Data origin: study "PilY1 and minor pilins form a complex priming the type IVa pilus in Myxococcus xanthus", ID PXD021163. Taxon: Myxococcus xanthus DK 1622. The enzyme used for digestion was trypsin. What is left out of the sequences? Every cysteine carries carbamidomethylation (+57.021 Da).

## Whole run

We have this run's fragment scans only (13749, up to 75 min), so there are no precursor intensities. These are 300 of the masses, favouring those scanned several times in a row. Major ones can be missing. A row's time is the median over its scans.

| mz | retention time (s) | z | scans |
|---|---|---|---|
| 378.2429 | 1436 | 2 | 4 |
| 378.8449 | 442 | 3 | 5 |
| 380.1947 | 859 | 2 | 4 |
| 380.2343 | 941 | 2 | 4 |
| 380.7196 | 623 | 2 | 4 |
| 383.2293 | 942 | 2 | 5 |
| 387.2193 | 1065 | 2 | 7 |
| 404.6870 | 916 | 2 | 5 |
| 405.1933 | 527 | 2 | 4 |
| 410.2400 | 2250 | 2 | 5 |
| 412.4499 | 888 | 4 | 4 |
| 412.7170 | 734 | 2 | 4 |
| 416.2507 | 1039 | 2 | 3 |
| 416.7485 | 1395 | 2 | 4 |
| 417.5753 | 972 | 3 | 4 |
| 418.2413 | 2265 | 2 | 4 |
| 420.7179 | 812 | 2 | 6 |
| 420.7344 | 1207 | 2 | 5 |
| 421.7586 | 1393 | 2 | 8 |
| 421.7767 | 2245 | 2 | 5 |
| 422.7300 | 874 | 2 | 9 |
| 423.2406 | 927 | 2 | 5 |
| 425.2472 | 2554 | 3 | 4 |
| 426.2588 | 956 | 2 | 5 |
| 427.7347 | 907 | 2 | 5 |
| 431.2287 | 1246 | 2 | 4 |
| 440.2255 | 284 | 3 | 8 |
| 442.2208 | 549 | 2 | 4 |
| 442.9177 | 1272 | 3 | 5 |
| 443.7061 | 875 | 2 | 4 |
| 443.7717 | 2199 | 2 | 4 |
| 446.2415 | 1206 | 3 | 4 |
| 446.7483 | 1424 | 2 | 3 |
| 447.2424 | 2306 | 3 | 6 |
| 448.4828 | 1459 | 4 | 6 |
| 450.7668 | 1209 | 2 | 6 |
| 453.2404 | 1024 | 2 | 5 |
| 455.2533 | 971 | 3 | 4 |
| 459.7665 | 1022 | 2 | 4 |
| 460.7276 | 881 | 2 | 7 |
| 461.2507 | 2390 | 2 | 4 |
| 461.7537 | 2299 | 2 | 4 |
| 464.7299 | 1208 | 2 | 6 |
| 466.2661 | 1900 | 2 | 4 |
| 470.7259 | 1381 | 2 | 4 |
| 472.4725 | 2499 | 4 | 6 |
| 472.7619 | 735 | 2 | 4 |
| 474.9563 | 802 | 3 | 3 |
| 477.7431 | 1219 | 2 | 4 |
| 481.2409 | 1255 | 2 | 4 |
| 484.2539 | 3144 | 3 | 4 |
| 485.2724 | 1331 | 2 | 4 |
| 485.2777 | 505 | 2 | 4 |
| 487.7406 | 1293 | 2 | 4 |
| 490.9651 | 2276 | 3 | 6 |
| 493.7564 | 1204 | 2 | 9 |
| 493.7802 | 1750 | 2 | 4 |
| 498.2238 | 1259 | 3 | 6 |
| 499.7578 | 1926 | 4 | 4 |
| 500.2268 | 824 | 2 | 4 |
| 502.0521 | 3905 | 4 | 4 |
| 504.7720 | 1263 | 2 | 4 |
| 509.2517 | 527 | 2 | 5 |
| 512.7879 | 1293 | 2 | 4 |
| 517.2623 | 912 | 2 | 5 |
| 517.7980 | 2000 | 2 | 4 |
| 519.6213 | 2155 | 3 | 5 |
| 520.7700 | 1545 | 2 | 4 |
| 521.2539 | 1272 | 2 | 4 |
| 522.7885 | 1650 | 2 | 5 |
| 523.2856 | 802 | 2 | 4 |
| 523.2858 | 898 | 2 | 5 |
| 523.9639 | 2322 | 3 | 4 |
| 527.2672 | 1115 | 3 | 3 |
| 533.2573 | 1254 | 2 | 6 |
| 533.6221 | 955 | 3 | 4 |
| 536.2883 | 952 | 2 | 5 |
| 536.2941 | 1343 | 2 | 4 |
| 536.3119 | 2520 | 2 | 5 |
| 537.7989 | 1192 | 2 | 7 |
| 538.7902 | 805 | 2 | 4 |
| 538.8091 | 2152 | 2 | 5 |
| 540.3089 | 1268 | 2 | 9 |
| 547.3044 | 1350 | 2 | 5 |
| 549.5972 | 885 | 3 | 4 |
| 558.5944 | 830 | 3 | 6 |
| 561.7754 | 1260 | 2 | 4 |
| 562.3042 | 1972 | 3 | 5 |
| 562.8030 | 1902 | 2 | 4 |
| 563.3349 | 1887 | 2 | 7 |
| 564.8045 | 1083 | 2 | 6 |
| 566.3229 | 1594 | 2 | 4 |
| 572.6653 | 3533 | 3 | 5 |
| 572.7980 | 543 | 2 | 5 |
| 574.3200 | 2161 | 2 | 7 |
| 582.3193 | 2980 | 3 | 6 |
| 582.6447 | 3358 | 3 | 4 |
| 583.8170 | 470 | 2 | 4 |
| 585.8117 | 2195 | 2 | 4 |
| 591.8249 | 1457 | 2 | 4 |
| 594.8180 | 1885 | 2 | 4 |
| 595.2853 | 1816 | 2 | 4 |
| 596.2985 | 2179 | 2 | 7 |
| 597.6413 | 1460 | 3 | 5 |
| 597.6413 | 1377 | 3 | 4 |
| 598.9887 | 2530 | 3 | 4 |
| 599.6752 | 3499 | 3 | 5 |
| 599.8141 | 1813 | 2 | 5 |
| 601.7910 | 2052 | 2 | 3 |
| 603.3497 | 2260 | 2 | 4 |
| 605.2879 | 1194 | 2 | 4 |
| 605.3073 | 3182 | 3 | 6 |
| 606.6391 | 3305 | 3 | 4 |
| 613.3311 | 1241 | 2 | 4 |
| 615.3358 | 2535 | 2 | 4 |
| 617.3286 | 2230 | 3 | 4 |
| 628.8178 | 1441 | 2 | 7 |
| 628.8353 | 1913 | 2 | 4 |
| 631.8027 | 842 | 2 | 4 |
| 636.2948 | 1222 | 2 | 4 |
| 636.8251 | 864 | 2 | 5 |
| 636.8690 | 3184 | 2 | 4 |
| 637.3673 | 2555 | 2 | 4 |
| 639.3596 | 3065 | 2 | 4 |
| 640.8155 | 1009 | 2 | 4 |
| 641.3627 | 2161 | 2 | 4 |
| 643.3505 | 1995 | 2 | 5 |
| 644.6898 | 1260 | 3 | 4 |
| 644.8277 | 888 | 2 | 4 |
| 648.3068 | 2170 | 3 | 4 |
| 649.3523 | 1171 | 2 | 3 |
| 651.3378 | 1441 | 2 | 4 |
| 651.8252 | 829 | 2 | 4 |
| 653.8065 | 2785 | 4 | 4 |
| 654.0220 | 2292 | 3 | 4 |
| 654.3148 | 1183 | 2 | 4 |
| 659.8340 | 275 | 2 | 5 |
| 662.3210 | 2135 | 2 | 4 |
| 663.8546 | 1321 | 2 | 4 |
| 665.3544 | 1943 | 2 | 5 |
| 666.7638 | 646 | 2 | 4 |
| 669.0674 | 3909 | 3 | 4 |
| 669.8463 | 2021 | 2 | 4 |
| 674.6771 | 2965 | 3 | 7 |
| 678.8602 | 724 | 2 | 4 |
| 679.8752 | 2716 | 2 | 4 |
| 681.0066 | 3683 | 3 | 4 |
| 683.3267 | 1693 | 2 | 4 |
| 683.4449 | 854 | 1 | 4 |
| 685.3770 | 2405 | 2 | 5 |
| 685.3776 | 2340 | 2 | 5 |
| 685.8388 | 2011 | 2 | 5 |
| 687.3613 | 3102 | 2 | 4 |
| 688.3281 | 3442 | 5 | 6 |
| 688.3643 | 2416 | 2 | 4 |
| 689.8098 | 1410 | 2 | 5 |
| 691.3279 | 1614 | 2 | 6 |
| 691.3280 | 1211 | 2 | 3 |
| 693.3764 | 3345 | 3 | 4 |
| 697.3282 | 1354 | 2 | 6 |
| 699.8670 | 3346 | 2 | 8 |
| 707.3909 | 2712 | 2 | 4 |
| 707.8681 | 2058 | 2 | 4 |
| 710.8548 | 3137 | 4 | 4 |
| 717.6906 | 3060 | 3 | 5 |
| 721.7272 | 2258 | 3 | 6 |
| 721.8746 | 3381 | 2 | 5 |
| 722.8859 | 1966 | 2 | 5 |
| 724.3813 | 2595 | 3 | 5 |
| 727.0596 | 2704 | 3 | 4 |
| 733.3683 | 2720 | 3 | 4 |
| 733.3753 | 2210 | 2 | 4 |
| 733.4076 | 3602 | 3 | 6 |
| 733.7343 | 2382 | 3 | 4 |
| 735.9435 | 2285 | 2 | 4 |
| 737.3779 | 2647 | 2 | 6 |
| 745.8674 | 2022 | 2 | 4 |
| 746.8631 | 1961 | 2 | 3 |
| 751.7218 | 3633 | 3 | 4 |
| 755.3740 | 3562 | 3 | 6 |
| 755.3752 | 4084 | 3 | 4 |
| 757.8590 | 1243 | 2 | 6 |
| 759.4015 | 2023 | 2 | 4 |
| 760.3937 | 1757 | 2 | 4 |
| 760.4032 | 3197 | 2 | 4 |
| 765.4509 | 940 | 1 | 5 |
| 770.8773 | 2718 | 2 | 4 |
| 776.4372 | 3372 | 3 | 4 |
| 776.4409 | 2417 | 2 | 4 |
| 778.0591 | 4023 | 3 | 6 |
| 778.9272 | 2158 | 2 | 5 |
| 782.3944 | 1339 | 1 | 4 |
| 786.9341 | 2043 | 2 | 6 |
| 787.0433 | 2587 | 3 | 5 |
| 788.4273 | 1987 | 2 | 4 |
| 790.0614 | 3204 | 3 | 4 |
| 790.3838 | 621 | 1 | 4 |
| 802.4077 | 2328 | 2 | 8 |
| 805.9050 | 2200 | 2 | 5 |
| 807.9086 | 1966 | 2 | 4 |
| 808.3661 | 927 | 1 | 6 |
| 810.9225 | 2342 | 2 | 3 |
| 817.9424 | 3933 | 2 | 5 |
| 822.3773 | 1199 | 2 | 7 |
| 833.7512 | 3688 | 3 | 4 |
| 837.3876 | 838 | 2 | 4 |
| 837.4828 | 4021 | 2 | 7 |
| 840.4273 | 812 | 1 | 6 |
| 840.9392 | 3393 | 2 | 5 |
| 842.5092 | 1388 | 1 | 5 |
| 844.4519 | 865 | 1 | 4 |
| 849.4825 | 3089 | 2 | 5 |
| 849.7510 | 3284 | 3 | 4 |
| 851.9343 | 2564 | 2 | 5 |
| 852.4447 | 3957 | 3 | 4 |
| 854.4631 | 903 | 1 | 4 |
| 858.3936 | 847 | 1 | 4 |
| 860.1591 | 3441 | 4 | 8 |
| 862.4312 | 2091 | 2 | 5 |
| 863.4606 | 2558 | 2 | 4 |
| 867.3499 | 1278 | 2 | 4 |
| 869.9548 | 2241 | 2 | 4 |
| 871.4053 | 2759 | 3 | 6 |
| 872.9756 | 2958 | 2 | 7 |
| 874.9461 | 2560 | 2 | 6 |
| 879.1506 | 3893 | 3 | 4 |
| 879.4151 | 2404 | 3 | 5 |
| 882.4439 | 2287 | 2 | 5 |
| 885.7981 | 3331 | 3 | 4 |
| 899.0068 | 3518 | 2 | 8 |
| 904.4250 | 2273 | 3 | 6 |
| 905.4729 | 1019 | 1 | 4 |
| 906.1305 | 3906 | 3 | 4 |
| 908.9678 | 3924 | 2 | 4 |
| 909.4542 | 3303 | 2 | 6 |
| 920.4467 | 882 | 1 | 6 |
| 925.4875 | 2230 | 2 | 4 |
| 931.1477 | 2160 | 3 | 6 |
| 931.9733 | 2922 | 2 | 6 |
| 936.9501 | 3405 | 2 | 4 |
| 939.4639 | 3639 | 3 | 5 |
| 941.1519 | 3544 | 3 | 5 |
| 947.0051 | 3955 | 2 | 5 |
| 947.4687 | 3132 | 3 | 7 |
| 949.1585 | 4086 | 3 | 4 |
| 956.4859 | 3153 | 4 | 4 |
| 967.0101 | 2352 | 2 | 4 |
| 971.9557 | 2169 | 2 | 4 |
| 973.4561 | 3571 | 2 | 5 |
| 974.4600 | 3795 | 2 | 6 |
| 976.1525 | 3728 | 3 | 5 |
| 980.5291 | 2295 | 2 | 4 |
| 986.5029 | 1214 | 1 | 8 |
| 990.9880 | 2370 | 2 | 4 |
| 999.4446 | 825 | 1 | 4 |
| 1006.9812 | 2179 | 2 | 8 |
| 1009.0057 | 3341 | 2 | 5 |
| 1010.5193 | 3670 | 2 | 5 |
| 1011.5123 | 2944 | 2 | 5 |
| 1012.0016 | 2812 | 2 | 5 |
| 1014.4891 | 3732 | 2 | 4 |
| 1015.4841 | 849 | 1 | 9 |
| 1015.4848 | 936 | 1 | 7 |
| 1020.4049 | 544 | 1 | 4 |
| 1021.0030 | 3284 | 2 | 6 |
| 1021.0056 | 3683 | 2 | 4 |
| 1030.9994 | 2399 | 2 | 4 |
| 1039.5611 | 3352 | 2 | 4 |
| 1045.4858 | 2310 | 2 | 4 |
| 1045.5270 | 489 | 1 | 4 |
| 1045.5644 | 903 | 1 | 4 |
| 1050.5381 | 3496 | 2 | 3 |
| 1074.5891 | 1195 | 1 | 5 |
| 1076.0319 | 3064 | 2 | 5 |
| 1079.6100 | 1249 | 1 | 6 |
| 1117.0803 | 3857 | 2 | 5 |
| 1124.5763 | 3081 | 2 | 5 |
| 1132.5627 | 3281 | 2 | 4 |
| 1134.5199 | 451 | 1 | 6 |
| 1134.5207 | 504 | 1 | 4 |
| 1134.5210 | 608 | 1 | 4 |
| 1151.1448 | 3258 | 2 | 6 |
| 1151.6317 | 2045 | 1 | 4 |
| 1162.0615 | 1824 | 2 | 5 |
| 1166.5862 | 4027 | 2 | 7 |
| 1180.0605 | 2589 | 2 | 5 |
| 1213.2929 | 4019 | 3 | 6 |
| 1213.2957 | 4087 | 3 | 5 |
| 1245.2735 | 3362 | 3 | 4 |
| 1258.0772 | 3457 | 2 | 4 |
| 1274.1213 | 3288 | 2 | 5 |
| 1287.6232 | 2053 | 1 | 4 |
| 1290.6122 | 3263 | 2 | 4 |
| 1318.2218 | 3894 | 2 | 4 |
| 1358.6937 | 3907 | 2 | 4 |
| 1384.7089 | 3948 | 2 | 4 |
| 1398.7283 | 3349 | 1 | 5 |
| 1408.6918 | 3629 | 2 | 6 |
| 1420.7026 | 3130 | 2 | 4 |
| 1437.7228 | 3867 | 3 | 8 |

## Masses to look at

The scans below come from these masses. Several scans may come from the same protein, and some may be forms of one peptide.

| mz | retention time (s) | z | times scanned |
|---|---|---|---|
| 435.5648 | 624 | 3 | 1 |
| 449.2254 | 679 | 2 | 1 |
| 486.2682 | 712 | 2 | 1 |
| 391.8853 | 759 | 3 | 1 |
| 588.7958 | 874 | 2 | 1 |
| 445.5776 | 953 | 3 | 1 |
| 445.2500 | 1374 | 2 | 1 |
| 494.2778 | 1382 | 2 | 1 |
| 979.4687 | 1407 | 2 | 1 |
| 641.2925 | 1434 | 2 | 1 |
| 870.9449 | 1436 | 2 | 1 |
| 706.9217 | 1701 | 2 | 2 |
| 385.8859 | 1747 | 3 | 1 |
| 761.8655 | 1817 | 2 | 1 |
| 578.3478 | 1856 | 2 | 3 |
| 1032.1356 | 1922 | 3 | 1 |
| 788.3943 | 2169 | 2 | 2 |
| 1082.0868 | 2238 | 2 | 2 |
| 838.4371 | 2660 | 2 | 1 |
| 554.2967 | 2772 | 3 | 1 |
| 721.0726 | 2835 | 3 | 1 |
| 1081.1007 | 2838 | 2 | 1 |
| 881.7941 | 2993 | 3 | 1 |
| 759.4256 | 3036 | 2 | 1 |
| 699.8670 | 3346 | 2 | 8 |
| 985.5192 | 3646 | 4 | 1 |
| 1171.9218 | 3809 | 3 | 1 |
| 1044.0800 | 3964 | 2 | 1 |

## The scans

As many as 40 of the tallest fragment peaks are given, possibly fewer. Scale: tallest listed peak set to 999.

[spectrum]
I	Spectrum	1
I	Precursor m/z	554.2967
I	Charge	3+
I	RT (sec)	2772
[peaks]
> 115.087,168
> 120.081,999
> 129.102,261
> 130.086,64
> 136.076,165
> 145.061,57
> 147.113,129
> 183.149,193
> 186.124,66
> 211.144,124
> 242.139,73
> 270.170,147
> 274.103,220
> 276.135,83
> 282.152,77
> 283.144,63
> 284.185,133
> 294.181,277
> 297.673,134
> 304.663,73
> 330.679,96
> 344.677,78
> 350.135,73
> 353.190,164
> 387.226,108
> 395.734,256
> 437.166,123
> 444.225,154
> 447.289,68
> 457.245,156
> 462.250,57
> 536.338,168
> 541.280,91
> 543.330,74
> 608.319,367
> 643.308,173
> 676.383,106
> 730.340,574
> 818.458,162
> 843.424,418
Peptide call: FGKFQPLISGEYFK
Match confidence: confident, 99%
Next best: none
Interpreted peaks:
120.081 → Imm-F
129.102 → y1-H2O
130.086 → y1-NH3
136.076 → Imm-Y
145.061 → internal-SG
147.113 → y1
183.149 → internal-PL-CO
186.124 → internal-GK
211.144 → internal-PL
274.103 → internal-SGE
276.135 → internal-FQ
294.181 → y2
304.663 → b5^2+
344.677 → b6-NH3^2+
350.135 → internal-GEY
353.190 → b6^2+
437.166 → internal-SGEY
457.245 → y3
462.250 → b4-H2O
608.319 → b5
643.308 → y5
730.340 → y6
818.458 → b7
843.424 → y7

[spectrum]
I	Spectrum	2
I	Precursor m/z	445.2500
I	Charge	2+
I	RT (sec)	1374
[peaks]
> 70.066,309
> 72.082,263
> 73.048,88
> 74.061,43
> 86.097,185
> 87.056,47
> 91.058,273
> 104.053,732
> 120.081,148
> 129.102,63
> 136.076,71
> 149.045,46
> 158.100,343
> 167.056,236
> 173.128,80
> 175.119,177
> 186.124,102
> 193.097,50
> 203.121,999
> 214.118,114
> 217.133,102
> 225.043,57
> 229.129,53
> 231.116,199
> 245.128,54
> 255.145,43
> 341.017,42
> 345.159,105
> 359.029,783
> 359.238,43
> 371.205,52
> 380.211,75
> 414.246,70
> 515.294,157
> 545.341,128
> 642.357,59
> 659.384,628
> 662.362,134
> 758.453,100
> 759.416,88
Peptide call: MVNVSIAR
Match confidence: confident, 99%
Next best: none
Interpreted peaks:
72.082 → Imm-V
86.097 → Imm-L/I
87.056 → Imm-N
104.053 → Imm-M
175.119 → y1
186.124 → internal-VN-CO
203.121 → a2
214.118 → internal-VN
229.129 → y2-NH3
231.116 → b2
345.159 → b3
359.238 → y3
545.341 → y5
642.357 → y6-NH3
659.384 → y6
758.453 → y7
Probable second peptide in the scan: MPFTAAPR (2+, m/z 445.73): y4 414.246, y5 515.294, y6 662.362, y7 759.416

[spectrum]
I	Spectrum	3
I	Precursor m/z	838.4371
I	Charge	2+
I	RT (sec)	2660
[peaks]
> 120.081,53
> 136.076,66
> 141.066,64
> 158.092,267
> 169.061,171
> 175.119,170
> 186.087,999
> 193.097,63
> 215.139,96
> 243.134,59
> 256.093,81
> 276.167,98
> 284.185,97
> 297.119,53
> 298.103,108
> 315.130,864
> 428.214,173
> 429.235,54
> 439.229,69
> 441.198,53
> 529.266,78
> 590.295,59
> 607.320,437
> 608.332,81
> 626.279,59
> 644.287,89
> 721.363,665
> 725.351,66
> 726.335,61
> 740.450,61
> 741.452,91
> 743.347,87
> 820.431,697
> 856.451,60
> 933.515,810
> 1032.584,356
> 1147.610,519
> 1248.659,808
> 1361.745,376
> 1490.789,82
Peptide call: NAELTDVLVNPAYTR
Match confidence: confident, 99%
Next best: none
Interpreted peaks:
136.076 → Imm-Y
158.092 → a2
169.061 → b2-NH3
175.119 → y1
186.087 → b2
215.139 → internal-LT
243.134 → internal-EL
276.167 → y2
297.119 → b3-H2O
298.103 → b3-NH3
315.130 → b3
428.214 → b4
429.235 → internal-LTDV
439.229 → y3
529.266 → b5
590.295 → y5-NH3
607.320 → y5
626.279 → b6-H2O
644.287 → b6
721.363 → y6
725.351 → b7-H2O
726.335 → b7-NH3
820.431 → y7
933.515 → y8
1032.584 → y9
1147.610 → y10
1248.659 → y11
1361.745 → y12
1490.789 → y13

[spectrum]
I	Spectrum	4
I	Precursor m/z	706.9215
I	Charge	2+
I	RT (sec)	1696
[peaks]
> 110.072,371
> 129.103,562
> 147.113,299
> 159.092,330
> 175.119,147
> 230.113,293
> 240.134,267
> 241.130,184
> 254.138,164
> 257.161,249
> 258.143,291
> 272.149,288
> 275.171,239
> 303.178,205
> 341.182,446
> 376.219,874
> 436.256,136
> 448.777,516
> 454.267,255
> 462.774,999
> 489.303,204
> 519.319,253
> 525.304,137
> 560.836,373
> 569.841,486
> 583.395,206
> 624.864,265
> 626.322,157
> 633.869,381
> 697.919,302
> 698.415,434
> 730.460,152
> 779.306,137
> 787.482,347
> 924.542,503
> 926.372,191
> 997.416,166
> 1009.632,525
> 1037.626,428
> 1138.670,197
Peptide call: TRLLVFGHITQK
Match confidence: confident, 99%
Next best: none
Interpreted peaks:
110.072 → Imm-H
129.103 → y1-H2O
147.113 → y1
230.113 → internal-TQ
241.130 → b2-NH3
257.161 → y2-H2O
258.143 → y2-NH3
275.171 → y2
376.219 → y3
462.774 → b8^2+
489.303 → y4
519.319 → b9^2+
560.836 → b10-H2O^2+
569.841 → b10^2+
583.395 → b5
624.864 → b11-H2O^2+
633.869 → b11^2+
697.919 → prec-H2O^2+
698.415 → prec-NH3^2+
730.460 → b6
787.482 → b7
924.542 → b8
1009.632 → a9
1037.626 → b9
1138.670 → b10

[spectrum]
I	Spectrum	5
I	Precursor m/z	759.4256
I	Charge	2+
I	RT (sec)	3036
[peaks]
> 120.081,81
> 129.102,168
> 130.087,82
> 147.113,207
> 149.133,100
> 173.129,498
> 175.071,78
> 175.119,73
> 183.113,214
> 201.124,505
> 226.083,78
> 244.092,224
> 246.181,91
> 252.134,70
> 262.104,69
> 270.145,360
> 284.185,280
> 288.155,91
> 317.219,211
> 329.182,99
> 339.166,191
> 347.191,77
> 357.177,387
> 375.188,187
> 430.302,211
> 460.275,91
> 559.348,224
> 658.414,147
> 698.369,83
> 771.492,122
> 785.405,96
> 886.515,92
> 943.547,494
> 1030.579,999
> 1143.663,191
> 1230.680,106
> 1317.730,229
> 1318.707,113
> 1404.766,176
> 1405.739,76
Peptide call: ISSSLSGDLVELAVK
Match confidence: confident, 99%
Next best: none
Interpreted peaks:
129.102 → y1-H2O
130.087 → y1-NH3
147.113 → y1
173.129 → a2
175.071 → internal-SS
183.113 → b2-H2O
201.124 → b2
244.092 → internal-SSS-H2O
246.181 → y2
262.104 → internal-SSS
270.145 → b3-H2O
288.155 → b3
317.219 → y3
347.191 → a4
357.177 → b4-H2O
375.188 → b4
430.302 → y4
559.348 → y5
658.414 → y6
771.492 → y7
943.547 → y9
1030.579 → y10
1143.663 → y11
1317.730 → y13
1404.766 → y14

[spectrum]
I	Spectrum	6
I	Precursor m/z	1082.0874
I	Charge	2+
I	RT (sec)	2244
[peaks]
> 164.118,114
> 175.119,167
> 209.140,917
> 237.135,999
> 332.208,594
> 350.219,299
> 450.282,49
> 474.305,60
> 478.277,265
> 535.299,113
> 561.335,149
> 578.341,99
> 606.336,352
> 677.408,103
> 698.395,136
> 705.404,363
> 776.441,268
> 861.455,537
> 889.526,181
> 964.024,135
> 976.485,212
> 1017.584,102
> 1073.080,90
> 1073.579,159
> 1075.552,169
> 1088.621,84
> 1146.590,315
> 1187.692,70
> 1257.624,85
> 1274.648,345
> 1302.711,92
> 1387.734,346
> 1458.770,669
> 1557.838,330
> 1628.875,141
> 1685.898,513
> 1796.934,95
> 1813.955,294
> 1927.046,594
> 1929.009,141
Peptide call: HVLQGAVALQAVDYHSSLVR
Match confidence: confident, 99%
Next best: none
Interpreted peaks:
175.119 → y1
209.140 → a2
237.135 → b2
332.208 → b3-H2O
350.219 → b3
450.282 → a4
474.305 → y4
478.277 → b4
535.299 → b5
561.335 → y5
578.341 → a6
606.336 → b6
677.408 → a7
698.395 → y6
705.404 → b7
776.441 → b8
861.455 → y7
889.526 → b9
964.024 → y18^2+
976.485 → y8
1017.584 → b10
1073.080 → prec-H2O^2+
1073.579 → prec-NH3^2+
1075.552 → y9
1088.621 → b11
1146.590 → y10
1187.692 → b12
1257.624 → y11-NH3
1274.648 → y11
1302.711 → b13
1387.734 → y12
1458.770 → y13
1557.838 → y14
1628.875 → y15
1685.898 → y16
1796.934 → y17-NH3
1813.955 → y17
1927.046 → y18

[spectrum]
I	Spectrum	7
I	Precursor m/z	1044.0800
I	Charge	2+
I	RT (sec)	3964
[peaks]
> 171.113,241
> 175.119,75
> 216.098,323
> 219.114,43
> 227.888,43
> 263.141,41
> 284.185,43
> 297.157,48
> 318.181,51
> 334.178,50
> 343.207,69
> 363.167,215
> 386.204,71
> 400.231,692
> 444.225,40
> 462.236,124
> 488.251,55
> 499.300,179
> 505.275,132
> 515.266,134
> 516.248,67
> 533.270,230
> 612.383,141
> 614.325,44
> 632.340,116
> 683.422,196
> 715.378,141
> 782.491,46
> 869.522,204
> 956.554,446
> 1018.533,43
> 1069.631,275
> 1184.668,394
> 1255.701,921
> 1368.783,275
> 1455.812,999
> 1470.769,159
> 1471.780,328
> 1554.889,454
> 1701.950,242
Peptide call: AVSQFVSLADISSVALVGPAR
Match confidence: confident, 99%
Next best: none
Interpreted peaks:
171.113 → b2
175.119 → y1
216.098 → internal-SQ
334.178 → internal-FVS
343.207 → y3
363.167 → internal-SQF
386.204 → b4
400.231 → y4
462.236 → internal-VSQF
499.300 → y5
505.275 → a5
515.266 → b5-H2O
516.248 → b5-NH3
533.270 → b5
612.383 → y6
614.325 → b6-H2O
632.340 → b6
683.422 → y7
782.491 → y8
869.522 → y9
956.554 → y10
1018.533 → b10
1069.631 → y11
1184.668 → y12
1255.701 → y13
1368.783 → y14
1455.812 → y15
1554.889 → y16
1701.950 → y17

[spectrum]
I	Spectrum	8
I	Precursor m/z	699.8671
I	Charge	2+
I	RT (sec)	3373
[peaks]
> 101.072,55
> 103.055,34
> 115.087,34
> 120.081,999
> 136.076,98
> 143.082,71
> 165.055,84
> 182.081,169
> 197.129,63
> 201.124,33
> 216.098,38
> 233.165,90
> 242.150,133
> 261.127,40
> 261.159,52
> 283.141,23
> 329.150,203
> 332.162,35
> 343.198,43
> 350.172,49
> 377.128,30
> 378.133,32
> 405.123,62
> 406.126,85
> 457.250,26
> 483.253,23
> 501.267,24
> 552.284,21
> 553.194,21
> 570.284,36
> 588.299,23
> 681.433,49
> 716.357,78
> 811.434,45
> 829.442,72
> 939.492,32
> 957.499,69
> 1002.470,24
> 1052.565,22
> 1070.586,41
Peptide call: AAVTGTSQLQLFY
Match confidence: confident, 99%
Next best: none
Interpreted peaks:
101.072 → Imm-Q
115.087 → a2
120.081 → Imm-F
136.076 → Imm-Y
143.082 → b2
182.081 → y1
201.124 → internal-VT
216.098 → internal-SQ
233.165 → internal-LF-CO
242.150 → b3
261.159 → internal-LF
329.150 → y2
343.198 → b4
483.253 → b6-H2O
501.267 → b6
552.284 → y4-H2O
588.299 → b7
716.357 → b8
811.434 → y6
829.442 → b9
939.492 → b10-H2O
957.499 → b10
1052.565 → b11-H2O
1070.586 → b11

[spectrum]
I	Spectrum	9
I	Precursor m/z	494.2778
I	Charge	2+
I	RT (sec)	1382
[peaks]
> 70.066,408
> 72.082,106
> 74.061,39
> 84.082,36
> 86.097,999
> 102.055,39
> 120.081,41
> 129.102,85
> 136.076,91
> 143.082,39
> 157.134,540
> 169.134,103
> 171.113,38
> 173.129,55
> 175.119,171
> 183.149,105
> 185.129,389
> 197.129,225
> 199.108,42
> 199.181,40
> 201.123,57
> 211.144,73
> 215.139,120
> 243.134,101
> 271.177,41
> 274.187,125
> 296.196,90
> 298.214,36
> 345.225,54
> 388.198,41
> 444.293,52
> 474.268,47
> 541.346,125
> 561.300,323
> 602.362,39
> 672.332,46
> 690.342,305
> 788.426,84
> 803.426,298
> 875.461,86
Peptide call: ALLESAEVR
Match confidence: confident, 99%
Next best: none
Interpreted peaks:
72.082 → Imm-V
86.097 → Imm-L/I
102.055 → Imm-E
157.134 → a2
175.119 → y1
185.129 → b2
215.139 → internal-LE-CO
243.134 → internal-LE
274.187 → y2
298.214 → b3
474.268 → y4
561.300 → y5
672.332 → y6-H2O
690.342 → y6
803.426 → y7

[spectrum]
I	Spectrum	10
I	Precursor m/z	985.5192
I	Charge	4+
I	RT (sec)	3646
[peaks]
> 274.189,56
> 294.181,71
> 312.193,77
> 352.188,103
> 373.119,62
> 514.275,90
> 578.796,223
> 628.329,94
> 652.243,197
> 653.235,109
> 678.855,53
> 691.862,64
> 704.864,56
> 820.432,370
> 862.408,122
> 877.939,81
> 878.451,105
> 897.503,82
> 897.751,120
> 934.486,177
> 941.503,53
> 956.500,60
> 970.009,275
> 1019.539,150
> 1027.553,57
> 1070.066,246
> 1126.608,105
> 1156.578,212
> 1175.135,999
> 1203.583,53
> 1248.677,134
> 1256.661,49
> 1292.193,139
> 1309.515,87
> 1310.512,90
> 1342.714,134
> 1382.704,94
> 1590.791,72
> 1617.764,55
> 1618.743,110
Peptide call: ALIKNEGTEAEVTSFPITVALDTRPPNVLPGMSSEVR
Match confidence: fairly confident, 90%
Next best: none
Interpreted peaks:
274.189 → y2
294.181 → internal-PIT-H2O
312.193 → internal-PIT
514.275 → b10^2+
578.796 → b11^2+
628.329 → b12^2+
678.855 → b13^2+
691.862 → y13^2+
820.432 → y15^2+
862.408 → y8
877.939 → y16^2+
934.486 → y17^2+
956.500 → b9
970.009 → y18^2+
1019.539 → y19^2+
1027.553 → b10
1070.066 → y20^2+
1126.608 → y21^2+
1156.578 → b11
1175.135 → y22^2+
1248.677 → y23^2+
1292.193 → y24^2+
1342.714 → y25^2+
1382.704 → y13
1590.791 → b15

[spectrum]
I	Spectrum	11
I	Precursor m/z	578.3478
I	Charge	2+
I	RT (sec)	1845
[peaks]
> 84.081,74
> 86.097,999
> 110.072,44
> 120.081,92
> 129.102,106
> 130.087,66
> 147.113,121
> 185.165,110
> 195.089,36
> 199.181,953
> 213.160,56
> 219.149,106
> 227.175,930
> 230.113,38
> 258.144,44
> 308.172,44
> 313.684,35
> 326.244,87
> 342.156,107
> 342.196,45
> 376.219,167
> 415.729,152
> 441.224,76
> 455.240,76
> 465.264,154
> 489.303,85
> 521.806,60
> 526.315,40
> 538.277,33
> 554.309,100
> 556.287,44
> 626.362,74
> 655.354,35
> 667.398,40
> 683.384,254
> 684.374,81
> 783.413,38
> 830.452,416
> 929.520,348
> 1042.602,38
Relative to scan 4, this peptide measures about 257.15 Da lighter. The peaks in common include scan 4's y1, y3 and y4. Moved by the same mass: that scan's b5 to 326.244 (b3 here), b8 to 667.398 (b6 here).
Peptide call: LLVFGHITQK
Match confidence: confident, 99%
Next best: none
Interpreted peaks:
84.081 → Imm-K-NH3
86.097 → Imm-L/I
110.072 → Imm-H
120.081 → Imm-F
129.102 → y1-H2O
130.087 → y1-NH3
147.113 → y1
185.165 → internal-LV-CO
195.089 → internal-GH
199.181 → a2
213.160 → internal-LV
227.175 → b2
230.113 → internal-TQ
258.144 → y2-NH3
308.172 → internal-GHI
313.684 → y5^2+
326.244 → b3
342.156 → internal-FGH
342.196 → y6^2+
376.219 → y3
415.729 → y7^2+
441.224 → internal-VFGH
455.240 → internal-FGHI
465.264 → y8^2+
489.303 → y4
521.806 → y9^2+
626.362 → y5
667.398 → b6
683.384 → y6
830.452 → y7
929.520 → y8
1042.602 → y9

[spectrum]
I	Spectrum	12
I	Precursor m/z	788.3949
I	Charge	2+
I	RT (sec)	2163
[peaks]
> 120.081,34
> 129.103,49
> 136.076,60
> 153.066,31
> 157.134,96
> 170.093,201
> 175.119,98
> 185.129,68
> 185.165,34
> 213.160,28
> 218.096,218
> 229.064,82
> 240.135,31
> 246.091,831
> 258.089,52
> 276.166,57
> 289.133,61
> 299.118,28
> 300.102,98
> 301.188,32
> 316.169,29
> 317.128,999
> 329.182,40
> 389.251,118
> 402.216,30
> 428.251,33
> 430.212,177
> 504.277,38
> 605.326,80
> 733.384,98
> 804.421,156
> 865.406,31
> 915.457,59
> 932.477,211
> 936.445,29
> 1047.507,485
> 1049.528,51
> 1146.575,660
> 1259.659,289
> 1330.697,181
Peptide call: NMAIVDQAQTDLTR
Match confidence: confident, 99%
Next best: none
Interpreted peaks:
157.134 → internal-AI-CO
175.119 → y1
185.129 → internal-AI
185.165 → internal-IV-CO
213.160 → internal-IV
218.096 → a2
229.064 → b2-NH3
246.091 → b2
276.166 → y2
289.133 → a3
299.118 → b3-H2O
300.102 → b3-NH3
316.169 → internal-MAI
317.128 → b3
389.251 → y3
402.216 → a4
430.212 → b4
504.277 → y4
605.326 → y5
733.384 → y6
804.421 → y7
915.457 → y8-NH3
932.477 → y8
1047.507 → y9
1146.575 → y10
1259.659 → y11
1330.697 → y12

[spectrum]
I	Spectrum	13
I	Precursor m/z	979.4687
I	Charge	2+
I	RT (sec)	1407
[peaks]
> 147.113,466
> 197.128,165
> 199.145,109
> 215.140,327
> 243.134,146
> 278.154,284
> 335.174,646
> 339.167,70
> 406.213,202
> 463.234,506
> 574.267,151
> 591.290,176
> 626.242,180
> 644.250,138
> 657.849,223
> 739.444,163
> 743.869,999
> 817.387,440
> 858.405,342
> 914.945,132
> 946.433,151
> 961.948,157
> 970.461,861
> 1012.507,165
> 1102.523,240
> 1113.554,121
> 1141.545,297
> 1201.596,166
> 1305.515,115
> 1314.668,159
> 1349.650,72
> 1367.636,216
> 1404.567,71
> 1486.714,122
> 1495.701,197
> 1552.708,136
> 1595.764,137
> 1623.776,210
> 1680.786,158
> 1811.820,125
Peptide call: ELNDGDIVREPEQGAGMK
Match confidence: confident, 99%
Next best: none
Interpreted peaks:
147.113 → y1
215.140 → a2
243.134 → b2
278.154 → y2
335.174 → y3
339.167 → b3-H2O
406.213 → y4
463.234 → y5
574.267 → y6-NH3
591.290 → y6
626.242 → b6-H2O
644.250 → b6
657.849 → y12^2+
743.869 → y14^2+
817.387 → y8
858.405 → y16^2+
914.945 → y17^2+
946.433 → y9
970.461 → prec-H2O^2+
1012.507 → b9
1102.523 → y10
1113.554 → a10
1141.545 → b10
1201.596 → y11
1314.668 → y12
1349.650 → b12-H2O
1367.636 → b12
1486.714 → y14
1495.701 → b13
1552.708 → b14
1595.764 → a15
1623.776 → b15
1680.786 → b16
1811.820 → b17

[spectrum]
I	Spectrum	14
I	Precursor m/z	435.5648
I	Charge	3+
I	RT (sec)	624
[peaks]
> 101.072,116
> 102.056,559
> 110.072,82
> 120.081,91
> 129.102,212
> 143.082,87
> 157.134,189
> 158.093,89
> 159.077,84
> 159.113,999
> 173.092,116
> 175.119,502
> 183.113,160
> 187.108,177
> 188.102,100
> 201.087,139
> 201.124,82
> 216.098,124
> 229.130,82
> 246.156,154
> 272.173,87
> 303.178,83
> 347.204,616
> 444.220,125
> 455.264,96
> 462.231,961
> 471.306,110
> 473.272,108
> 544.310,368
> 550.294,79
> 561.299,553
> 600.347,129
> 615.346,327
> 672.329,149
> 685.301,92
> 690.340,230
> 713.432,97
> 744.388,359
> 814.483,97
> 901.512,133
Peptide call: KGLSSAAEVDTAR
Match confidence: confident, 99%
Next best: none
Interpreted peaks:
102.056 → Imm-E
143.082 → internal-AA
158.093 → y1-NH3
159.077 → internal-SA
173.092 → internal-TA
175.119 → y1
183.113 → internal-LS-H2O
201.087 → internal-AE
201.124 → internal-LS
229.130 → y2-NH3
246.156 → y2
347.204 → y3
444.220 → y4-H2O
455.264 → b5-H2O
462.231 → y4
473.272 → b5
544.310 → b6
561.299 → y5
615.346 → b7
672.329 → y6-H2O
690.340 → y6
744.388 → b8

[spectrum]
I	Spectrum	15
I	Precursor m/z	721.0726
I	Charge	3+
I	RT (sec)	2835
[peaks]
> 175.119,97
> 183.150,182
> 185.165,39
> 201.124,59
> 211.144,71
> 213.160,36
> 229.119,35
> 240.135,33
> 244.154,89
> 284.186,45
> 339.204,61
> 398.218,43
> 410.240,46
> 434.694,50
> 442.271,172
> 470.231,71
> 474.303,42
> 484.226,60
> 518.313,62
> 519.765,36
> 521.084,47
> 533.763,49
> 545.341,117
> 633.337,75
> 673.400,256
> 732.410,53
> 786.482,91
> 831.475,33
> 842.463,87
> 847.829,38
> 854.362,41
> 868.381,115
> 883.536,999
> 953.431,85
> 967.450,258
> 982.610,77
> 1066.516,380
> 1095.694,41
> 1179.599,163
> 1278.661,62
Peptide call: ISAETHNDVVLVPIQAVTVR
Match confidence: confident, 99%
Next best: none
Interpreted peaks:
175.119 → y1
183.150 → internal-PI-CO
185.165 → internal-VL-CO
201.124 → b2
211.144 → internal-PI
213.160 → internal-VL
339.204 → internal-PIQ
410.240 → internal-PIQA
434.694 → b8^2+
442.271 → y8^2+
474.303 → y4
484.226 → b9^2+
533.763 → b10^2+
545.341 → y5
673.400 → y6
786.482 → y7
868.381 → b8
883.536 → y8
967.450 → b9
982.610 → y9
1066.516 → b10
1095.694 → y10
1179.599 → b11
1278.661 → b12

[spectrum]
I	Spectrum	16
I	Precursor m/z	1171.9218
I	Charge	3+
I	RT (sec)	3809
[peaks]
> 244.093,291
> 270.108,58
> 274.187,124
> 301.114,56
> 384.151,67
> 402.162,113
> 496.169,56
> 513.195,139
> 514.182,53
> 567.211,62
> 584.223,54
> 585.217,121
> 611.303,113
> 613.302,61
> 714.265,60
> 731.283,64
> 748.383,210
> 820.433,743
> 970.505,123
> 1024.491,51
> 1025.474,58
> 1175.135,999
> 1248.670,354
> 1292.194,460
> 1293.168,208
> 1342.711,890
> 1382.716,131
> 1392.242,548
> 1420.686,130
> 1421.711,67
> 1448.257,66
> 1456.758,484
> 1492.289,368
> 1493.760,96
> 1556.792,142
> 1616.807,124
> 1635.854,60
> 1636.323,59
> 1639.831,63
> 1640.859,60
Relative to scan 10, the neutral mass is about 425.30 Da lighter. Recurring here: scan 10's y2, y13, y15^2+, y22^2+, y23^2+, y24^2+ and y25^2+. Shifted by that mass: scan 10's b11 to 731.283 (b7 here).
Peptide call: NEGTEAEVTSFPITVALDTRPPNVLPGMSSEVR
Match confidence: fairly confident, 90%
Next best: none
Interpreted peaks:
244.093 → b2
274.187 → y2
301.114 → b3
384.151 → b4-H2O
402.162 → b4
513.195 → b5-H2O
514.182 → b5-NH3
585.217 → b6-NH3
714.265 → b7-NH3
731.283 → b7
820.433 → y15^2+
1175.135 → y22^2+
1248.670 → y23^2+
1292.194 → y24^2+
1342.711 → y25^2+
1382.716 → y13
1392.242 → y26^2+
1448.257 → y27-NH3^2+
1456.758 → y27^2+
1492.289 → y28^2+
1556.792 → y29^2+
1635.854 → y31^2+

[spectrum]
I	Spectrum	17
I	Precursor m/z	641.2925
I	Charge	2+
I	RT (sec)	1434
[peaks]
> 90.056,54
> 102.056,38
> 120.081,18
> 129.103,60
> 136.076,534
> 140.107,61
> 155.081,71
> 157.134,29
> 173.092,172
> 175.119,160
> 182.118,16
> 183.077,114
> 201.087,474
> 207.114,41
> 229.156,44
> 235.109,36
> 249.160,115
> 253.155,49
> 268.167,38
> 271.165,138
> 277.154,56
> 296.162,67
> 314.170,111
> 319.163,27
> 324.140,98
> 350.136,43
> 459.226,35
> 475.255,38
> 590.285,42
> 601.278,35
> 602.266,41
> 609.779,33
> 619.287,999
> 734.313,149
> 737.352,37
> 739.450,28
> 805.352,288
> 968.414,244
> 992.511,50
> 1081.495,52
Peptide call: EALYADPSMER
Match confidence: confident, 99%
Next best: none
Interpreted peaks:
102.056 → a1
136.076 → Imm-Y
173.092 → a2
175.119 → y1
183.077 → b2-H2O
201.087 → b2
207.114 → internal-YA-CO
235.109 → internal-YA
249.160 → internal-LY-CO
277.154 → internal-LY
296.162 → b3-H2O
314.170 → b3
350.136 → internal-YAD
459.226 → b4-H2O
601.278 → y5-H2O
602.266 → y5-NH3
619.287 → y5
734.313 → y6
805.352 → y7
968.414 → y8
1081.495 → y9

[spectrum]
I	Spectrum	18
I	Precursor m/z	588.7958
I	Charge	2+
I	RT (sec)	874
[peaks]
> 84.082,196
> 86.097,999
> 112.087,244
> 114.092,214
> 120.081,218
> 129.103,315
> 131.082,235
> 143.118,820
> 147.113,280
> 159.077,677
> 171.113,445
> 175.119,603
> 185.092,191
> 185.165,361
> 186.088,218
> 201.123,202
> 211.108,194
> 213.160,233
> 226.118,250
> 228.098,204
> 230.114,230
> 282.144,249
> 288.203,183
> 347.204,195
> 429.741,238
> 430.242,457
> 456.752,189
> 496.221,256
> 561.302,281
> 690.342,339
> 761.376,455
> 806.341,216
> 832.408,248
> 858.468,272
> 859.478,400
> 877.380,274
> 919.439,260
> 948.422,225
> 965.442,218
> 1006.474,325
Against scan 14, the neutral mass is about 128.10 Da lighter. Shared peaks include that scan's y1, y3, y5 and y6.
Peptide call: GLSSAAEVDTAR
Match confidence: confident, 99%
Next best: none
Interpreted peaks:
86.097 → Imm-L/I
112.087 → Imm-R-NH3
143.118 → a2
171.113 → b2
175.119 → y1
230.114 → internal-SAA
347.204 → y3
561.302 → y5
690.342 → y6
761.376 → y7
832.408 → y8
919.439 → y9
1006.474 → y10

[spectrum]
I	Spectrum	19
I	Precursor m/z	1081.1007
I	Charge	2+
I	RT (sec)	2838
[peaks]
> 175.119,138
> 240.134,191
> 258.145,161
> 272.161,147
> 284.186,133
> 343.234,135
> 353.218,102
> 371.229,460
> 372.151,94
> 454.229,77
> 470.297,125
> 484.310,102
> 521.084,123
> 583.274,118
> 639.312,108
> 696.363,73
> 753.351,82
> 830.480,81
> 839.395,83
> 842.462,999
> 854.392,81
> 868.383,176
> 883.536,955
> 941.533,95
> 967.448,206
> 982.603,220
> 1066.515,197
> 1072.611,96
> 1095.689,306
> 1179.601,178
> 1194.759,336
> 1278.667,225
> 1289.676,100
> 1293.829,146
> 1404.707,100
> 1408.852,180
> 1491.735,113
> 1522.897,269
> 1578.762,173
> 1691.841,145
Same neutral mass as scan 15, in a different charge state and at about the same time. The peaks in common include scan 15's b9, b10, b11, b12, y1, y8, y9 and y10.
Peptide call: ISAETHNDVVLVPIQAVTVR
Match confidence: confident, 99%
Next best: none
Interpreted peaks:
175.119 → y1
272.161 → b3
371.229 → internal-AVTV
639.312 → b6
753.351 → b7
830.480 → y15^2+
868.383 → b8
883.536 → y8
967.448 → b9
982.603 → y9
1066.515 → b10
1095.689 → y10
1179.601 → b11
1194.759 → y11
1278.667 → b12
1293.829 → y12
1408.852 → y13
1522.897 → y14

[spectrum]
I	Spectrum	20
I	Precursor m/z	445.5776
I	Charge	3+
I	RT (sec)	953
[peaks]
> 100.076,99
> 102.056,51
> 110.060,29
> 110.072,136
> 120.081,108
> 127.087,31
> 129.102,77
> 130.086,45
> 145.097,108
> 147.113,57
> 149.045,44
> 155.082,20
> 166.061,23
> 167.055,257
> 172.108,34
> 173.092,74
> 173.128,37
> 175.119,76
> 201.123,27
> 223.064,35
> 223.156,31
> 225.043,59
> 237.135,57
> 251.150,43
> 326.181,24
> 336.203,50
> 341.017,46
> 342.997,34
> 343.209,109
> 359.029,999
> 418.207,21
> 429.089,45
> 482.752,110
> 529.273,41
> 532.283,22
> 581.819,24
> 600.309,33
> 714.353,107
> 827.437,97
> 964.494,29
Peptide call: ATVVHLNAGEPAR
Match confidence: confident, 99%
Next best: none
Interpreted peaks:
102.056 → Imm-E
110.072 → Imm-H
145.097 → a2
155.082 → b2-H2O
172.108 → y3^2+
173.092 → b2
175.119 → y1
326.181 → y3-NH3
336.203 → internal-VVH
343.209 → y3
482.752 → y9^2+
529.273 → y5
532.283 → y10^2+
581.819 → y11^2+
600.309 → y6
714.353 → y7
827.437 → y8
964.494 → y9

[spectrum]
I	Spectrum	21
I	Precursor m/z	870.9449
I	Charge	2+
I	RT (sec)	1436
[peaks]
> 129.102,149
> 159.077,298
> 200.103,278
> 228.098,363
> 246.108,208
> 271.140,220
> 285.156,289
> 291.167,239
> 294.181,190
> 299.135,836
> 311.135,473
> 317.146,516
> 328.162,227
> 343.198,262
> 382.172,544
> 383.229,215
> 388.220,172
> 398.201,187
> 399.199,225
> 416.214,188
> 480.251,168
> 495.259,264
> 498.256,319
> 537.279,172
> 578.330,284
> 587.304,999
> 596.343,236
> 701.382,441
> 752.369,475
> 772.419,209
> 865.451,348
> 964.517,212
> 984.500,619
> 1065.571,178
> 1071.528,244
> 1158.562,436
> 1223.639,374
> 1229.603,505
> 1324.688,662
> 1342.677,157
Peptide call: QAQALASSPDAPVDVSGK
Match confidence: confident, 99%
Next best: none
Interpreted peaks:
129.102 → y1-H2O
159.077 → internal-AS
200.103 → b2
228.098 → internal-ASS-H2O
246.108 → internal-ASS
271.140 → internal-AQA
291.167 → y3
311.135 → b3-NH3
328.162 → b3
343.198 → internal-ALAS
382.172 → b4-NH3
399.199 → b4
495.259 → b5-NH3
498.256 → internal-PVDVS
587.304 → y6-NH3
701.382 → y7
772.419 → y8
984.500 → y10
1071.528 → y11
1158.562 → y12
1229.603 → y13
1342.677 → y14

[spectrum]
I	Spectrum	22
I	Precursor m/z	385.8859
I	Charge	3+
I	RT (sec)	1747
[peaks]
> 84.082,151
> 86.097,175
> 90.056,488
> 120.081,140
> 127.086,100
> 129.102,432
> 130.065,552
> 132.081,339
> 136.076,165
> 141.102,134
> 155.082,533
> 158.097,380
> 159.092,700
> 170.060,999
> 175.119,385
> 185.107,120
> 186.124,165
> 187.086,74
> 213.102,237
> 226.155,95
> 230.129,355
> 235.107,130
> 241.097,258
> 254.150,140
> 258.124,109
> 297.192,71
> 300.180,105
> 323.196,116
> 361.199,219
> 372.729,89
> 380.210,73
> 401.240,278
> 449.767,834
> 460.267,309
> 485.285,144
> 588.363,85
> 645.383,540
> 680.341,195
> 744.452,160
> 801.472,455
Peptide call: WAPGVGKVWR
Match confidence: confident, 99%
Next best: none
Interpreted peaks:
84.082 → Imm-K-NH3
127.086 → internal-PG-CO
155.082 → internal-PG
159.092 → Imm-W
175.119 → y1
186.124 → internal-GK
230.129 → a2
254.150 → internal-PGV
258.124 → b2
300.180 → y8^3+
323.196 → y5^2+
361.199 → y2
372.729 → y6^2+
380.210 → prec-NH3^3+
401.240 → y7^2+
449.767 → y8^2+
460.267 → y3
485.285 → y9^2+
588.363 → y4
645.383 → y5
744.452 → y6
801.472 → y7

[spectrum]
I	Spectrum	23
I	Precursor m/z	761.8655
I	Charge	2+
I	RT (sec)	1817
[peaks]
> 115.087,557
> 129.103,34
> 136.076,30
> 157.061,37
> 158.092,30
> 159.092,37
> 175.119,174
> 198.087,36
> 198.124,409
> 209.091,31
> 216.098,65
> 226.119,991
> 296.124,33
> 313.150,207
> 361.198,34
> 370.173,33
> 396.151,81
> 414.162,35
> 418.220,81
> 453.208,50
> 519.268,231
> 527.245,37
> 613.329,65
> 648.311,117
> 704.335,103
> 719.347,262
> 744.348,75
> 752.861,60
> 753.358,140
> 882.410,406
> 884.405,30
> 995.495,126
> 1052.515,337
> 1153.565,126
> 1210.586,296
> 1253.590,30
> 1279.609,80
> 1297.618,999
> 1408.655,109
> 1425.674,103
Peptide call: PQSGTGLYAETGWR
Match confidence: confident, 99%
Next best: none
Interpreted peaks:
136.076 → Imm-Y
158.092 → y1-NH3
159.092 → Imm-W
175.119 → y1
198.087 → internal-QS-H2O
198.124 → a2
209.091 → b2-NH3
216.098 → internal-QS
226.119 → b2
296.124 → b3-NH3
313.150 → b3
361.198 → y2
370.173 → b4
418.220 → y3
453.208 → b5-H2O
519.268 → y4
648.311 → y5
704.335 → y13-H2O^2+
719.347 → y6
752.861 → prec-H2O^2+
753.358 → prec-NH3^2+
882.410 → y7
995.495 → y8
1052.515 → y9
1153.565 → y10
1210.586 → y11
1279.609 → y12-H2O
1297.618 → y12
1408.655 → y13-NH3
1425.674 → y13

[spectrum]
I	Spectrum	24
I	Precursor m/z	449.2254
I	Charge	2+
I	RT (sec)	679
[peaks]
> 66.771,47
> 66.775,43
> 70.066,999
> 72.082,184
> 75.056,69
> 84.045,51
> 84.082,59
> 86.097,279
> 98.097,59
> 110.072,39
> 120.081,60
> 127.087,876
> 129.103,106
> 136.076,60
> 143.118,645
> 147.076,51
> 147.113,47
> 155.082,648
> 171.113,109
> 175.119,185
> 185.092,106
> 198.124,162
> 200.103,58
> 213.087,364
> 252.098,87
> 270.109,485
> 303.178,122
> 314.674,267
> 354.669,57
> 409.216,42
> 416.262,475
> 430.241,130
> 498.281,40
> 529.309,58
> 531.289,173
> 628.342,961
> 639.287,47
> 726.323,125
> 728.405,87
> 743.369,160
Peptide call: GPDPDLGAR
Match confidence: confident, 99%
Next best: none
Interpreted peaks:
70.066 → Imm-P
86.097 → Imm-L/I
127.087 → a2
143.118 → internal-LG-CO
155.082 → b2
171.113 → internal-LG
175.119 → y1
185.092 → internal-PD-CO
213.087 → internal-PD
252.098 → b3-H2O
270.109 → b3
303.178 → y3
314.674 → y6^2+
416.262 → y4
531.289 → y5
628.342 → y6
743.369 → y7

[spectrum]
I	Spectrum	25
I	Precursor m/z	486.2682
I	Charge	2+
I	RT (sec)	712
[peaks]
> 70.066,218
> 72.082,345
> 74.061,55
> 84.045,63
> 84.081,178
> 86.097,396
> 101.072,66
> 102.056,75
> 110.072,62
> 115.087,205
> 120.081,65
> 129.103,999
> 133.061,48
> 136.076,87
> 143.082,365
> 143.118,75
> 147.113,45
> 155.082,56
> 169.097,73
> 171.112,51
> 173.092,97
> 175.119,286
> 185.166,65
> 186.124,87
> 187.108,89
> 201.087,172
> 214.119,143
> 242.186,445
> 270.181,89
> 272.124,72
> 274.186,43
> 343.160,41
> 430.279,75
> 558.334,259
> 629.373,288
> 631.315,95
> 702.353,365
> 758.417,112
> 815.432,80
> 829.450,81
Peptide call: AAAEAGAAALR
Match confidence: confident, 99%
Next best: none
Interpreted peaks:
84.045 → Imm-E-H2O
86.097 → Imm-L/I
102.056 → Imm-E
115.087 → a2
143.082 → b2
175.119 → y1
186.124 → a3
214.119 → b3
272.124 → internal-AAE
343.160 → b4
430.279 → y4
558.334 → y6
629.373 → y7
758.417 → y8
829.450 → y9

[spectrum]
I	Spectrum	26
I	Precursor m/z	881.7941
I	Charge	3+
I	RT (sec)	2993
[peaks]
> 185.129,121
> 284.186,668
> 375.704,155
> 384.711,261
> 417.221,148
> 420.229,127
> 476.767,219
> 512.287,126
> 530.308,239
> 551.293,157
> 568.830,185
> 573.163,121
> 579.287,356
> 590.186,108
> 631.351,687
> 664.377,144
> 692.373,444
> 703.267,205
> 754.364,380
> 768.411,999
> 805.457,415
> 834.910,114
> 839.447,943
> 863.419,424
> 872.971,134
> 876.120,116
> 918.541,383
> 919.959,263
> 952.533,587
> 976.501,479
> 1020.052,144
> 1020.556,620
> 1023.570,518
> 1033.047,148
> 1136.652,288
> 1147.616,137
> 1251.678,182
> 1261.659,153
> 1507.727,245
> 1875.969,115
Peptide call: VAVGDHILLGGDNMDLALAHTLNQR
Match confidence: confident, 99%
Next best: none
Interpreted peaks:
185.129 → internal-LA
375.704 → y6-H2O^2+
384.711 → y6^2+
417.221 → y3
420.229 → y7^2+
476.767 → y8^2+
512.287 → y9^2+
530.308 → y4
551.293 → a6
568.830 → y10^2+
579.287 → b6
631.351 → y5
664.377 → a7
692.373 → b7
754.364 → b15^2+
768.411 → y6
805.457 → b8
834.910 → y15^2+
839.447 → y7
863.419 → y16^2+
876.120 → prec-NH3^3+
918.541 → b9
919.959 → y17^2+
952.533 → y8
976.501 → y18^2+
1023.570 → y9
1033.047 → y19^2+
1136.652 → y10
1147.616 → b12
1251.678 → y11
1261.659 → b13
1507.727 → b15
1875.969 → b19

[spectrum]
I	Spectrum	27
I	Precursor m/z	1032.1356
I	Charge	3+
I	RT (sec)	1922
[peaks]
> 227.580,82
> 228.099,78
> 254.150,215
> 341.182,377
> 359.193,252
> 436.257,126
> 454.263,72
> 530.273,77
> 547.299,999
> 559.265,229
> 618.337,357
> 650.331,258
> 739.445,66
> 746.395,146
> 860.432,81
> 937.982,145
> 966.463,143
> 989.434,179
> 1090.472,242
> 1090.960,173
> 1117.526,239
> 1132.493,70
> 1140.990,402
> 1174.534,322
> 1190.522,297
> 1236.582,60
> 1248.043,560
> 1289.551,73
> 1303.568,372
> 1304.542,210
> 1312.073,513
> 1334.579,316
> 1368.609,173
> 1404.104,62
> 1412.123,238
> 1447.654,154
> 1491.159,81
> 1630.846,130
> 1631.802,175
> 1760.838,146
Peptide call: LSASLQDVTSDRESAAECGPCNQAPQFR
Match confidence: confident, 99%
Next best: none
Interpreted peaks:
254.150 → b3-H2O
341.182 → b4-H2O
359.193 → b4
454.263 → b5-H2O
530.273 → y4-NH3
547.299 → y4
559.265 → y9^2+
618.337 → y5
746.395 → y6
860.432 → y7
989.434 → b19^2+
1090.472 → y19^2+
1117.526 → b11
1132.493 → y20-NH3^2+
1140.990 → y20^2+
1174.534 → y10
1190.522 → y21^2+
1248.043 → y22^2+
1303.568 → y23-NH3^2+
1312.073 → y23^2+
1334.579 → y11
1368.609 → y24^2+
1412.123 → y25^2+
1447.654 → y26^2+
1491.159 → y27^2+
1631.802 → b16
1760.838 → b17

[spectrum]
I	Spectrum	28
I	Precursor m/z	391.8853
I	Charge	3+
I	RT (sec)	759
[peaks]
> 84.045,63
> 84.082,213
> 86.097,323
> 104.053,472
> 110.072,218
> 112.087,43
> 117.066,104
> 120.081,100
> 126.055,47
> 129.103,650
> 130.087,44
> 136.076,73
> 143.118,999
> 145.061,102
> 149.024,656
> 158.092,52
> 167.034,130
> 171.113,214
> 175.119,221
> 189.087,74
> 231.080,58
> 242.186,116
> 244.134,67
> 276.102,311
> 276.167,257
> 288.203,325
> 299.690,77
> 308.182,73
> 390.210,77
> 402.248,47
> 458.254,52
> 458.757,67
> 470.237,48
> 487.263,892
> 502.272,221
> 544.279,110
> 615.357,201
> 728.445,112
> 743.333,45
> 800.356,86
Peptide call: AVSGMLKPSAGR
Match confidence: confident, 99%
Next best: none
Interpreted peaks:
84.082 → Imm-K-NH3
86.097 → Imm-L/I
104.053 → Imm-M
112.087 → Imm-R-NH3
117.066 → internal-SG-CO
143.118 → a2
145.061 → internal-SG
158.092 → y1-NH3
171.113 → b2
175.119 → y1
242.186 → internal-LK
244.134 → y5^2+
276.102 → internal-SGM
308.182 → y6^2+
390.210 → y4
458.757 → y9^2+
470.237 → y5-NH3
487.263 → y5
502.272 → y10^2+
615.357 → y6
728.445 → y7

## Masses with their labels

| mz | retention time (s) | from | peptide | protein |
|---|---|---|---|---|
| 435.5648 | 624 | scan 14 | KGLSSAAEVDTAR | Efflux transporter, RND family, MFP subunit (Q1D4S3) |
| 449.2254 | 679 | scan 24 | GPDPDLGAR | TonB-dependent receptor (Q1CZJ4) |
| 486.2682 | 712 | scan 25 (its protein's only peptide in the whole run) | AAAEAGAAALR | CapA family protein (Q1DGC9) (rests on one peptide) |
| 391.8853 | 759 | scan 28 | AVSGMLKPSAGR | Branched-chain amino acid ABC transporter, ATP-binding protein (Q1CXU5) |
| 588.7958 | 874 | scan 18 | GLSSAAEVDTAR | Efflux transporter, RND family, MFP subunit (Q1D4S3) |
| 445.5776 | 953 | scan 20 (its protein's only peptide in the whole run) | ATVVHLNAGEPAR | Lipoprotein (Q1DCM3) (rests on one peptide) |
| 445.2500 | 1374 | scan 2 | MVNVSIAR | atpH |
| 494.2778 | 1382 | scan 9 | ALLESAEVR | Branched-chain amino acid ABC transporter, ATP-binding protein (Q1CXU5) |
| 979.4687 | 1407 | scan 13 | ELNDGDIVREPEQGAGMK | Efflux transporter, RND family, MFP subunit (Q1D4S3) |
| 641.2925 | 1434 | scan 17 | EALYADPSMER | Heat shock protein 70 family protein (Q1D1K1) |
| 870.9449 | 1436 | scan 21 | QAQALASSPDAPVDVSGK | Heat shock protein 70 family protein (Q1D1K1) |
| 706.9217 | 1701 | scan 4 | TRLLVFGHITQK | Porin (Q1D031) |
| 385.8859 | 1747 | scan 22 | WAPGVGKVWR | Porin (Q1D031) |
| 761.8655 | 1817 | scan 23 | PQSGTGLYAETGWR | Porin (Q1D031) |
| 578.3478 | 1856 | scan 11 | LLVFGHITQK | Porin (Q1D031) |
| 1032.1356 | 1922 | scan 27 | LSASLQDVTSDRESAAECGPCNQAPQFR | TonB-dependent receptor (Q1CZJ4) |
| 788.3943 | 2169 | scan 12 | NMAIVDQAQTDLTR | Efflux transporter, RND family, MFP subunit (Q1D4S3) |
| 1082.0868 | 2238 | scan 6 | HVLQGAVALQAVDYHSSLVR | Porin (Q1D031) |
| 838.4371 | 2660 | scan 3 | NAELTDVLVNPAYTR | atpH |
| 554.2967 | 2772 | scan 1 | FGKFQPLISGEYFK | Porin (Q1D031) |
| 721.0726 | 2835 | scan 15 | ISAETHNDVVLVPIQAVTVR | Efflux transporter, RND family, MFP subunit (Q1D4S3) |
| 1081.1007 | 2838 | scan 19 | ISAETHNDVVLVPIQAVTVR | Efflux transporter, RND family, MFP subunit (Q1D4S3) |
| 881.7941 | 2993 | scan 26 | VAVGDHILLGGDNMDLALAHTLNQR | Heat shock protein 70 family protein (Q1D1K1) |
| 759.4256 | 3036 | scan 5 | ISSSLSGDLVELAVK | Efflux transporter, RND family, MFP subunit (Q1D4S3) |
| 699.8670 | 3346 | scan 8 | AAVTGTSQLQLFY | Porin (Q1D031) |
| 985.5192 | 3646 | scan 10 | ALIKNEGTEAEVTSFPITVALDTRPPNVLPGMSSEVR | Efflux transporter, RND family, MFP subunit (Q1D4S3) |
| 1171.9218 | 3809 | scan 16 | NEGTEAEVTSFPITVALDTRPPNVLPGMSSEVR | Efflux transporter, RND family, MFP subunit (Q1D4S3) |
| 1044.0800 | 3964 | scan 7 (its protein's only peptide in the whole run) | AVSQFVSLADISSVALVGPAR | Lipoprotein (Q1D8H5) (rests on one peptide) |

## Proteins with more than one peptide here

- Scans 1, 4, 6, 8, 11, 22 and 23: 7 peptides of Porin (MXAN_5855, Q1D031). These scans cover residues 85-96, 147-176, 303-330 and 373-385 of its 385 residues.
- Scans 2 and 3: 2 peptides of ATP synthase subunit delta (atpH, Q1CWT4). These scans cover residues 1-8 and 41-55 of its 182 residues.
- Scans 5, 10, 12, 13, 14, 15, 16, 18 and 19: 8 peptides of Efflux transporter, RND family, MFP subunit (MXAN_4175, Q1D4S3). These scans cover residues 62-76, 136-148, 168-181, 265-321 and 397-414 of its 419 residues.
- Scans 9 and 28: 2 peptides of Branched-chain amino acid ABC transporter, ATP-binding protein (MXAN_6661, Q1CXU5). These scans cover residues 58-69 and 232-240 of its 246 residues.
- Scans 17, 21 and 26: 3 peptides of Heat shock protein 70 family protein (MXAN_5322, Q1D1K1). These scans cover residues 252-276, 301-311 and 387-404 of its 620 residues.
- Scans 24 and 27: 2 peptides of TonB-dependent receptor (MXAN_6044, Q1CZJ4). These scans cover residues 226-234 and 555-582 of its 682 residues.